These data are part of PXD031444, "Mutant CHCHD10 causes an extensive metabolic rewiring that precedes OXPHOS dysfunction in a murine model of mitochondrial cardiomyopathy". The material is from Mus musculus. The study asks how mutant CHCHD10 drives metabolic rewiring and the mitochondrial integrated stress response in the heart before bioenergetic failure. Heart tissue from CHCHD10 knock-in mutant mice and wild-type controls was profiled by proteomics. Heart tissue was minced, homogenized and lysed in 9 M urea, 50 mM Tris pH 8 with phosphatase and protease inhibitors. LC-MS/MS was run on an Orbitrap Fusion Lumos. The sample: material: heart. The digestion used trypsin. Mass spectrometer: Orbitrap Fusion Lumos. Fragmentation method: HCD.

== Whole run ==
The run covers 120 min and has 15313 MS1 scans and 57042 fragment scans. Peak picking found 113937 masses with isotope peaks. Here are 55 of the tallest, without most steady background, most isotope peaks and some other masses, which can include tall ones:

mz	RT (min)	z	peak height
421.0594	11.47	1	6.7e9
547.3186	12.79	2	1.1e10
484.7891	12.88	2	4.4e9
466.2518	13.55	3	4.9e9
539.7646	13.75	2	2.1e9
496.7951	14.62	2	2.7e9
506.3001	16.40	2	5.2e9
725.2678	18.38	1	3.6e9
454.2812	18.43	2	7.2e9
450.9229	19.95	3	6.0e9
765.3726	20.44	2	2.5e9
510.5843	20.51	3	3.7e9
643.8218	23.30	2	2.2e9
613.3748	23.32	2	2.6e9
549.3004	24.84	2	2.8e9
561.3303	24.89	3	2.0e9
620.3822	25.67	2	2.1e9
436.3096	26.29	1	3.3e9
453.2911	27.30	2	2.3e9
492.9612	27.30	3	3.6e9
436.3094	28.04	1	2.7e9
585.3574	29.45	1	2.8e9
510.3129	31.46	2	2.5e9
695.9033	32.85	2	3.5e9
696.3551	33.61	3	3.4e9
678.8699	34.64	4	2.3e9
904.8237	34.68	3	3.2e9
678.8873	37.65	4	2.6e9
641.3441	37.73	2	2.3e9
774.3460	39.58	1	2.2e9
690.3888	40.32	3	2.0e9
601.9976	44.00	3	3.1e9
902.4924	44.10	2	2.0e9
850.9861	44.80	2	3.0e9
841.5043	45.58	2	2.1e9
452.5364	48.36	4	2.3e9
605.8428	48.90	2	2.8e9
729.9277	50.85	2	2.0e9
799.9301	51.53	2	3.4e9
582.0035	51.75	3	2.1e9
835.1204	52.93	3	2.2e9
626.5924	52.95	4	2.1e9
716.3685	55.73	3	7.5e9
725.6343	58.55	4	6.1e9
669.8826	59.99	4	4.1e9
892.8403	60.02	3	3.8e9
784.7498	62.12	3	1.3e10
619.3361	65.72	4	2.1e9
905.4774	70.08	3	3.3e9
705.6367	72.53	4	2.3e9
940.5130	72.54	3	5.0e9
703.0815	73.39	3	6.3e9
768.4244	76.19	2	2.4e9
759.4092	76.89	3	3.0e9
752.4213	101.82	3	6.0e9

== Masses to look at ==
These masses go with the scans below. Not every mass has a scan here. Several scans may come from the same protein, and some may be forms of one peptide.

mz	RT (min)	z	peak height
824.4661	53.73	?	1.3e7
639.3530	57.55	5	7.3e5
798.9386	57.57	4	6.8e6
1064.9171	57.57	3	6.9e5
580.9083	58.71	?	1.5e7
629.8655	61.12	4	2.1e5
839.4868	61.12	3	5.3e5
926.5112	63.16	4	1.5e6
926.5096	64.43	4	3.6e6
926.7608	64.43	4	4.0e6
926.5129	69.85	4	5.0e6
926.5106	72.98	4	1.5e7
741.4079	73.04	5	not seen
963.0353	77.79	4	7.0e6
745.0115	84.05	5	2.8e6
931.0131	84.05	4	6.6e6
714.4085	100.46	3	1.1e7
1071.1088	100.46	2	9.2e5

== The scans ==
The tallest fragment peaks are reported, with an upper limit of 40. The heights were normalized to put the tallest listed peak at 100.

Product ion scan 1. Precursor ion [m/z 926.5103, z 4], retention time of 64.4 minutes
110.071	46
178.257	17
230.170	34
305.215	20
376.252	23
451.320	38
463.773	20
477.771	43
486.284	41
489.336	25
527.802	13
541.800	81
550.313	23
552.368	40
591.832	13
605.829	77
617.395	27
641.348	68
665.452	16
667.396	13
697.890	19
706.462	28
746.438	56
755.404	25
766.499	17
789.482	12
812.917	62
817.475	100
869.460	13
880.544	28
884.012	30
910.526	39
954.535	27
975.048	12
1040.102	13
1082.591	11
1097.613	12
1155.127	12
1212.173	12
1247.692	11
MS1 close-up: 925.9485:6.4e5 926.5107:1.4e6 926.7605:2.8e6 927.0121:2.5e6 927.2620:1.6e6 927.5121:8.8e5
Assignments: 817.475 (b5+), 541.800 (b7++), 605.829 (b8++), 641.348 (b9++), 812.917 (b12++), 746.438 (b4+), 110.071 (imm(H)), 477.771 (b6++), 552.368 (y2+), 910.526 (y11-H2O++), 451.320 (y1+), 884.012 (y10++), 706.462 (y7++), 880.544 (y5+), 954.535 (b6+), 617.395 (b3+), 755.404 (b11++), 489.336 (b2+), 376.252 (b1+), 305.215 (tag ion), 697.890 (b10++), 766.499 (y4+), 665.452 (y3+), 869.460 (b13++), 1040.102 (y13++), 789.482 (a5+), 975.048 (y12-NH3++), 1097.613 (y14++), 1155.127 (y15++), 1082.591 (b7+)
Best match: [TMTpro]-ALQEAHQQALDDLQAEED[Dehydrated]K[TMTpro]VNTLTK[TMTpro] (prob. 0.40); [TMTpro]-ALQEAHQQALDDLQAE[Dehydrated]EDK[TMTpro]VNTLTK[TMTpro] (prob. 0.25); [TMTpro]-ALQEAHQQALDDLQAEE[Dehydrated]DK[TMTpro]VNTLTK[TMTpro] (prob. 0.25)
The site of the modification is ambiguous.

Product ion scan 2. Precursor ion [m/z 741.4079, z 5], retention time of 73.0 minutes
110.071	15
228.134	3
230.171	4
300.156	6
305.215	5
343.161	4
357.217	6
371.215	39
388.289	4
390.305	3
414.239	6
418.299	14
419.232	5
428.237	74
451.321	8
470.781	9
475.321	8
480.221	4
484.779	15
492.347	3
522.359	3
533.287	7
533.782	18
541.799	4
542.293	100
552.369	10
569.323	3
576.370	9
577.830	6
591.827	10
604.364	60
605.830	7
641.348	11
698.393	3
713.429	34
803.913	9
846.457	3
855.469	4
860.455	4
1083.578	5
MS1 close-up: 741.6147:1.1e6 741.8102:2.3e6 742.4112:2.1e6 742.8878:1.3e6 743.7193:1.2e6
Assignments: 110.071 (imm(H)), 641.348 (b9++), 552.369 (y2+), 803.913 (b12++), 451.321 (y1+), 533.287 (b7-NH3++), 605.830 (b8++), 305.215 (tag ion), 860.455 (b13++), 541.799 (b7++)
Best match: [TMTpro]-ALQEAHQQALDD[Dehydrated]LQAEEDK[TMTpro]VNTLTK[TMTpro] (prob. 0.20); [TMTpro]-ALQEAHQQALD[Dehydrated]DLQAEEDK[TMTpro]VNTLTK[TMTpro] (prob. 0.20)
The site of the modification is ambiguous.

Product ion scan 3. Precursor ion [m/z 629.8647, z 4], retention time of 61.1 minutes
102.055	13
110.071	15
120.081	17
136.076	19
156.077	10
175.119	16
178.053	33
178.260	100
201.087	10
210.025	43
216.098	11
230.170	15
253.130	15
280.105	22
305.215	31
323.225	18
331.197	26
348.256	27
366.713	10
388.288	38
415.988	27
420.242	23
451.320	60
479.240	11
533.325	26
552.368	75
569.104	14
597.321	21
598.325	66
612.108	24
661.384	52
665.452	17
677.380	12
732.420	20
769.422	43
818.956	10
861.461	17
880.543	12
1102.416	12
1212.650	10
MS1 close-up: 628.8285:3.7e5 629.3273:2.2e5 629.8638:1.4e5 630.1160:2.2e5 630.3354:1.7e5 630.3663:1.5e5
Assignments: 552.368 (y2+), 451.320 (y1+), 661.384 (b3+), 769.422 (b8++), 305.215 (tag ion), 533.325 (b2+), 420.242 (b1+), 732.420 (b4+), 861.461 (b5+), 665.452 (y3+), 102.055 (imm(E)), 677.380 (internal-EDK[TMTpro]), 880.543 (y5+), 818.956 (b9++)
Best match: [TMTpro]-DLQAEEDK[TMTpro]VNTLTK[TMTpro] (prob. 0.99)

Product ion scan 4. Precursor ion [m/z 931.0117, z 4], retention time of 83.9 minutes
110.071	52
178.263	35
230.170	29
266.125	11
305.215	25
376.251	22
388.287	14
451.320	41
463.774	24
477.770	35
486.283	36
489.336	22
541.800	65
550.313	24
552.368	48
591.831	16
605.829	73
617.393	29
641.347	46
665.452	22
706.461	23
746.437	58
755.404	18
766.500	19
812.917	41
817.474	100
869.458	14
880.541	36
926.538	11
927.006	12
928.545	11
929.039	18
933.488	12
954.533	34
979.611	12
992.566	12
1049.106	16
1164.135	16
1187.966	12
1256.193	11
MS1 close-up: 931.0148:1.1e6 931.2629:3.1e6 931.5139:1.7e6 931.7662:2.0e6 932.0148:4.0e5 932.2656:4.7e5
Relative to scan 3, this peptide measures about 1204.59 Da heavier. Recurring here: scan 3's y1+, y2+, y3+ and y5+.
Assignments: 817.474 (b5+), 605.829 (b8++), 541.800 (b7++), 746.437 (b4+), 110.071 (imm(H)), 552.368 (y2+), 641.347 (b9++), 812.917 (b12++), 451.320 (y1+), 880.541 (y5+), 477.770 (b6++), 954.533 (b6+), 617.393 (b3+), 305.215 (tag ion), 706.461 (y7++), 489.336 (b2+), 665.452 (y3+), 376.251 (b1+), 766.500 (y4+), 755.404 (b11++), 1049.106 (y13++), 1164.135 (y15++), 869.458 (b13++), 979.611 (y6+), 992.566 (y12++), 933.488 (b14++), 1256.193 (y17++), 926.538 (a6+), 266.125 (internal-HQ)
Best match: [TMTpro]-ALQEAHQQALDDLQAEEDK[TMTpro]VNTLTK[TMTpro] (prob. 0.99)

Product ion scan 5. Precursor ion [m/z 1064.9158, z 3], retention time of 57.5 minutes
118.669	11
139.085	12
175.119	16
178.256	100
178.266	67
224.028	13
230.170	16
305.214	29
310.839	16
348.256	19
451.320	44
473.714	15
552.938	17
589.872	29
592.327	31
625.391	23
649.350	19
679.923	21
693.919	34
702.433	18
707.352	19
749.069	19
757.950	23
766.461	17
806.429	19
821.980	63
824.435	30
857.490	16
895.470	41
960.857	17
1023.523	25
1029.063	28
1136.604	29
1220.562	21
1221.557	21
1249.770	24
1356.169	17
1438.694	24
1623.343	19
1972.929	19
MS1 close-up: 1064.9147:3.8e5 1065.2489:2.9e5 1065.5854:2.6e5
Assignments: 821.980 (b9++), 451.320 (y1+), 895.470 (y5+), 693.919 (b7++), 824.435 (y4+), 305.214 (tag ion), 1136.604 (y7+), 589.872 (b5++), 1029.063 (b13++), 1023.523 (y6+), 1249.770 (b6+), 625.391 (b6++), 757.950 (b8++), 806.429 (y4-H2O+), 857.490 (b10++)
Best match: [TMTpro]-K[TMTpro]ALQEAHQQALDDLQAEEDK[TMTpro] (prob. 0.99)

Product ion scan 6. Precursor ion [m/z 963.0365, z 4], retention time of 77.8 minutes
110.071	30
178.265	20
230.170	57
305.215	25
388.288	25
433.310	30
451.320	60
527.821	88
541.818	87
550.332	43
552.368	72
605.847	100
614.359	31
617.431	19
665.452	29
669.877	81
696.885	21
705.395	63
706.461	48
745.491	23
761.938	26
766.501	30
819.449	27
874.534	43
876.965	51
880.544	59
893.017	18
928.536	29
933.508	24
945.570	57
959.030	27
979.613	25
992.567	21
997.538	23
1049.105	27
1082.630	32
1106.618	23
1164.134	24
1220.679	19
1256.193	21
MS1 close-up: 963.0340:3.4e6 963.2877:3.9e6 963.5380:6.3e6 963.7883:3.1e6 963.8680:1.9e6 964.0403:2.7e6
Relative to scan 4, the neutral mass is about 128.10 Da heavier. Recurring here: that scan's y4+, y5+, y6+, y7++, y12++, y13++, y15++ and y17++. Shifted by that mass: scan 4's b2+ to 617.431 (b3+ here), b3+ to 745.491 (b4+ here), b4+ to 874.534 (b5+ here), b5+ to 945.570 (b6+ here), b6+ to 1082.630 (b7+ here).
Assignments: 605.847 (b8++), 541.818 (b7++), 669.877 (b9++), 552.368 (y2+), 705.395 (b10++), 451.320 (y1+), 880.544 (y5+), 945.570 (b6+), 876.965 (b13++), 706.461 (y7++), 874.534 (b5+), 1082.630 (b7+), 433.310 (y1-H2O+), 766.501 (y4+), 110.071 (imm(H)), 665.452 (y3+), 928.536 (y11++), 1049.105 (y13++), 819.449 (b12++), 761.938 (b11++), 305.215 (tag ion), 979.613 (y6+), 933.508 (b14++), 1164.134 (y15++), 745.491 (b4+), 997.538 (b15++), 1106.618 (y14++), 992.567 (y12++), 1256.193 (y17++), 696.885 (b10-NH3++), 1220.679 (y16++), 617.431 (b3+), 893.017 (y10++)
Best match: K[TMTpro]ALQEAHQQALDDLQAEEDK[TMTpro]VNTLTK[TMTpro] (prob. 0.99)

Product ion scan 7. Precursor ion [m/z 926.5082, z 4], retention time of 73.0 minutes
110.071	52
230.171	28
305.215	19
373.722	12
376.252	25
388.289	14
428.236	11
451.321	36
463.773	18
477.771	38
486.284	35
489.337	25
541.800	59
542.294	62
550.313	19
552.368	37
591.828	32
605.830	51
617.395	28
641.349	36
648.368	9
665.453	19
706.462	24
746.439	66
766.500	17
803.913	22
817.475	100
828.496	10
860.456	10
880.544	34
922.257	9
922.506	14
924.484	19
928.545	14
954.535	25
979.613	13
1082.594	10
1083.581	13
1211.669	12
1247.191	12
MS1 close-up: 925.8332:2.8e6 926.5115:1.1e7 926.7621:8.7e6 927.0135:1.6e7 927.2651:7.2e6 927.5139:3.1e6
Assignments: 817.475 (b5+), 746.439 (b4+), 541.800 (b7++), 110.071 (imm(H)), 605.830 (b8++), 477.771 (b6++), 552.368 (y2+), 451.321 (y1+), 641.349 (b9++), 880.544 (y5+), 617.395 (b3+), 954.535 (b6+), 489.337 (b2+), 376.252 (b1+), 706.462 (y7++), 803.913 (b12++), 665.453 (y3+), 305.215 (tag ion), 924.484 (b14++), 766.500 (y4+), 922.506 (precursor-NH3++++ M+1), 928.545 (y11++), 979.613 (y6+), 1211.669 (y16++), 1247.191 (y17++), 828.496 (y9++), 1082.594 (b7+), 860.456 (b13++), 922.257 (precursor-NH3++++)
Best match: [TMTpro]-ALQEAHQQALDD[Dehydrated]LQAEEDK[TMTpro]VNTLTK[TMTpro] (prob. 0.45); [TMTpro]-ALQEAHQQALD[Dehydrated]DLQAEEDK[TMTpro]VNTLTK[TMTpro] (prob. 0.45)
The site of the modification is ambiguous.

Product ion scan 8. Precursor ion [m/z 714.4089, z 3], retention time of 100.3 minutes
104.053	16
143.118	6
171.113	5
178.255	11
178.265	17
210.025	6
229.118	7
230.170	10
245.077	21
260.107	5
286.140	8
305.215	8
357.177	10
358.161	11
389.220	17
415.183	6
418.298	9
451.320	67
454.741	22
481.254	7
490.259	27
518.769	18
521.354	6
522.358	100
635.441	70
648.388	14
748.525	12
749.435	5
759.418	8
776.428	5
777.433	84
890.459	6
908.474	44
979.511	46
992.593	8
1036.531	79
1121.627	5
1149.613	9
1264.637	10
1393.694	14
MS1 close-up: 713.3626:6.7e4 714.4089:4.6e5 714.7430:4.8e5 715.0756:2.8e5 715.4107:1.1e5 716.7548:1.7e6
Assignments: 522.358 (y2+), 777.433 (b4+), 1036.531 (b7+), 635.441 (y3+), 451.320 (y1+), 979.511 (b6+), 908.474 (b5+), 245.077 (internal-DE), 104.053 (imm(M)), 648.388 (b3+), 1393.694 (b10+), 748.525 (y4+), 358.161 (internal-LDE), 1264.637 (b9+), 357.177 (internal-AGLD), 418.298 (b1+), 1149.613 (b8+), 992.593 (y6+), 759.418 (b4-H2O+), 305.215 (tag ion), 286.140 (internal-GLD), 229.118 (internal-LD), 143.118 (internal-GL-CO), 890.459 (b5-H2O+), 415.183 (internal-GLDE), 171.113 (internal-GL), 260.107 (internal-MAG), 1121.627 (a8+), 749.435 (a4+)
Best match: [TMTpro]-LTEEMAGLDEIIAK[TMTpro] (prob. 0.99)

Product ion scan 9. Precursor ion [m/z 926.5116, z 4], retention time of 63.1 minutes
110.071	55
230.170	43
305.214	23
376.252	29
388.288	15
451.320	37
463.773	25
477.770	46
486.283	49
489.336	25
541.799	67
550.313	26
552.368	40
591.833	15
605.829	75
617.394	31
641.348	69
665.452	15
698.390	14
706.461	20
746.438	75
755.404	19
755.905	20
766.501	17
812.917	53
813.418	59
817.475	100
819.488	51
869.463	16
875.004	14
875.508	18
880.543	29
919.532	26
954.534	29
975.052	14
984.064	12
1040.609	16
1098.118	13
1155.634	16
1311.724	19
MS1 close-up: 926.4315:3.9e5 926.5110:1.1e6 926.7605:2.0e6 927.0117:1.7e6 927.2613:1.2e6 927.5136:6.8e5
Compared with scan 4, the neutral mass is about 18.00 Da lighter. The peaks in common include that scan's b12++, b13++, y1+, y2+, y3+, y4+, y5+ and y7++.
Assignments: 817.475 (b5+), 605.829 (b8++), 746.438 (b4+), 641.348 (b9++), 541.799 (b7++), 813.418 (b12++ M+1), 110.071 (imm(H)), 812.917 (b12++), 819.488 (y9++), 477.770 (b6++), 552.368 (y2+), 451.320 (y1+), 617.394 (b3+), 880.543 (y5+), 376.252 (b1+), 954.534 (b6+), 919.532 (y11++), 489.336 (b2+), 305.214 (tag ion), 755.905 (b11++ M+1), 706.461 (y7++), 755.404 (b11++), 875.508 (y10-H2O++ M+1), 766.501 (y4+), 869.463 (b13++), 665.452 (y3+), 975.052 (y12-NH3++), 875.004 (y10-H2O++)
Best match: [TMTpro]-ALQEAHQQALDDLQAEED[Dehydrated]K[TMTpro]VNTLTK[TMTpro] (prob. 0.55); [TMTpro]-ALQEAHQQALDDLQAEE[Dehydrated]DK[TMTpro]VNTLTK[TMTpro] (prob. 0.30); [TMTpro]-ALQEAHQQALDDLQAE[Dehydrated]EDK[TMTpro]VNTLTK[TMTpro] (prob. 0.05)
The site of the modification is ambiguous.

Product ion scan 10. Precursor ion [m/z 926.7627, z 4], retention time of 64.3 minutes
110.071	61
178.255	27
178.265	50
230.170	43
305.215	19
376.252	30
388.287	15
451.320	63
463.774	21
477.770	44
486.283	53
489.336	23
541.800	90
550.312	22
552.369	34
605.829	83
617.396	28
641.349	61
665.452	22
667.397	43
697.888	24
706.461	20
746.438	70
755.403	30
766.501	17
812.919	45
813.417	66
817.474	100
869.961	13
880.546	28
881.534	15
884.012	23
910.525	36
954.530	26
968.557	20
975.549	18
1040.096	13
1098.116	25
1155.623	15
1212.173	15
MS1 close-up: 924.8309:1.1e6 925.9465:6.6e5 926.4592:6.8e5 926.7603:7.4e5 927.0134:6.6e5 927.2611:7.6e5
Assignments: 817.474 (b5+), 541.800 (b7++), 605.829 (b8++), 746.438 (b4+), 813.417 (b12++ M+1), 451.320 (y1+), 641.349 (b9++), 110.071 (imm(H)), 812.919 (b12++), 477.770 (b6++), 552.369 (y2+), 755.403 (b11++), 376.252 (b1+), 617.396 (b3+), 880.546 (y5+), 954.530 (b6+), 1098.116 (y14++), 697.888 (b10++), 489.336 (b2+), 884.012 (y10-H2O++), 665.452 (y3+), 706.461 (y7++), 305.215 (tag ion), 766.501 (y4+), 1212.173 (y16++), 1155.623 (y15++)
Best match: [TMTpro]-ALQEAHQQALDDLQ[Ammonia-loss]AEEDK[TMTpro]VNTLTK[TMTpro] (prob. 0.35)

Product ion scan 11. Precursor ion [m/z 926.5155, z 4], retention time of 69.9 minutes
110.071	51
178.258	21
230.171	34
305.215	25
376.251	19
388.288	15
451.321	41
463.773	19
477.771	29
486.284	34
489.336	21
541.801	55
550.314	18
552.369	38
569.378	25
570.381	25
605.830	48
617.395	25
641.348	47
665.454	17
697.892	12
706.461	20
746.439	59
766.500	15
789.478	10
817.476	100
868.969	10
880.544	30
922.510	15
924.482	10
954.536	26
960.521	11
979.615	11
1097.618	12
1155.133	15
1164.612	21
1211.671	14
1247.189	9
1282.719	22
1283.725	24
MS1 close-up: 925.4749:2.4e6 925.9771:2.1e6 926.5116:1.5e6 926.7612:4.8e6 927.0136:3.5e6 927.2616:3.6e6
Compared with scan 4, the neutral mass is about 17.98 Da lighter. The peaks in common include scan 4's b9++, y1+, y2+, y3+, y4+, y5+, y6+ and y7++. Shifted by that mass, divided by the ion's charge: scan 4's b14++ to 924.482, y15++ to 1155.133, y17++ to 1247.189.
Assignments: 817.476 (b5+), 746.439 (b4+), 541.801 (b7++), 110.071 (imm(H)), 605.830 (b8++), 641.348 (b9++), 451.321 (y1+), 552.369 (y2+), 880.544 (y5+), 477.771 (b6++), 954.536 (b6+), 617.395 (b3+), 305.215 (tag ion), 489.336 (b2+), 706.461 (y7++), 376.251 (b1+), 665.454 (y3+), 1155.133 (y15++), 766.500 (y4+), 1211.671 (y16++), 697.892 (b10++), 1097.618 (y14++), 979.615 (y6+), 789.478 (a5+), 924.482 (b14++), 1247.189 (y17++)
Best match: [TMTpro]-ALQEAHQQALDD[Dehydrated]LQAEEDK[TMTpro]VNTLTK[TMTpro] (prob. 0.60); [TMTpro]-ALQEAHQQALD[Dehydrated]DLQAEEDK[TMTpro]VNTLTK[TMTpro] (prob. 0.10); [TMTpro]-ALQEAHQQALDDLQAEED[Dehydrated]K[TMTpro]VNTLTK[TMTpro] (prob. 0.10)
The site of the modification is ambiguous.

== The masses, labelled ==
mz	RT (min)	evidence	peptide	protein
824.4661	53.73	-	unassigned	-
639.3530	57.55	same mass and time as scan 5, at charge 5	[TMTpro]-K[TMTpro]ALQEAHQQALDDLQAEEDK[TMTpro]	Myh6 (or a close relative)
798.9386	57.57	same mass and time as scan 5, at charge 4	[TMTpro]-K[TMTpro]ALQEAHQQALDDLQAEEDK[TMTpro]	Myh6 (or a close relative)
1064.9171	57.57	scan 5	[TMTpro]-K[TMTpro]ALQEAHQQALDDLQAEEDK[TMTpro]	Myh6 (or a close relative)
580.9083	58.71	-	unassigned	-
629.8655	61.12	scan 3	[TMTpro]-DLQAEEDK[TMTpro]VNTLTK[TMTpro]	Myh6 (or a close relative)
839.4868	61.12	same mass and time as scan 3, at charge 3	[TMTpro]-DLQAEEDK[TMTpro]VNTLTK[TMTpro]	Myh6 (or a close relative)
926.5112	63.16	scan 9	[TMTpro]-ALQEAHQQALDDLQAEED[Dehydrated]K[TMTpro]VNTLTK[TMTpro] (site uncertain)	Myh6 (or a close relative)
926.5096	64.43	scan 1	[TMTpro]-ALQEAHQQALDDLQAEED[Dehydrated]K[TMTpro]VNTLTK[TMTpro] (site uncertain)	Myh6 (or a close relative)
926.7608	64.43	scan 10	[TMTpro]-ALQEAHQQALDDLQ[Ammonia-loss]AEEDK[TMTpro]VNTLTK[TMTpro] (only a guess)	Myh6 (or a close relative), if the peptide is right
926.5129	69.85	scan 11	[TMTpro]-ALQEAHQQALDD[Dehydrated]LQAEEDK[TMTpro]VNTLTK[TMTpro] (uncertain)	Myh6 (or a close relative), if the peptide is right
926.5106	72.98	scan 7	[TMTpro]-ALQEAHQQALDD[Dehydrated]LQAEEDK[TMTpro]VNTLTK[TMTpro] (site uncertain)	Myh6 (or a close relative)
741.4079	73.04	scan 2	[TMTpro]-ALQEAHQQALDD[Dehydrated]LQAEEDK[TMTpro]VNTLTK[TMTpro] (only a guess)	Myh6 (or a close relative), if the peptide is right
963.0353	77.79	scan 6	K[TMTpro]ALQEAHQQALDDLQAEEDK[TMTpro]VNTLTK[TMTpro]	Myh6 (or a close relative)
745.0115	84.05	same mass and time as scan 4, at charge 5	[TMTpro]-ALQEAHQQALDDLQAEEDK[TMTpro]VNTLTK[TMTpro]	Myh6 (or a close relative)
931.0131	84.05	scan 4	[TMTpro]-ALQEAHQQALDDLQAEEDK[TMTpro]VNTLTK[TMTpro]	Myh6 (or a close relative)
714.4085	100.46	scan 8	[TMTpro]-LTEEMAGLDEIIAK[TMTpro]	Myh6
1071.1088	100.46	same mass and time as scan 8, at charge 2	[TMTpro]-LTEEMAGLDEIIAK[TMTpro]	Myh6

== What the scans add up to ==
- Scans 1, 3, 4, 5, 6, 7, 8 and 9: 5 peptides of Myosin-6 (Myh6, Q02566). These scans cover residues 980-993 and 999-1024 of its 1938 residues. 4 of the peptides could also come from a close relative. Scans 2, 10 and 11 may belong here too.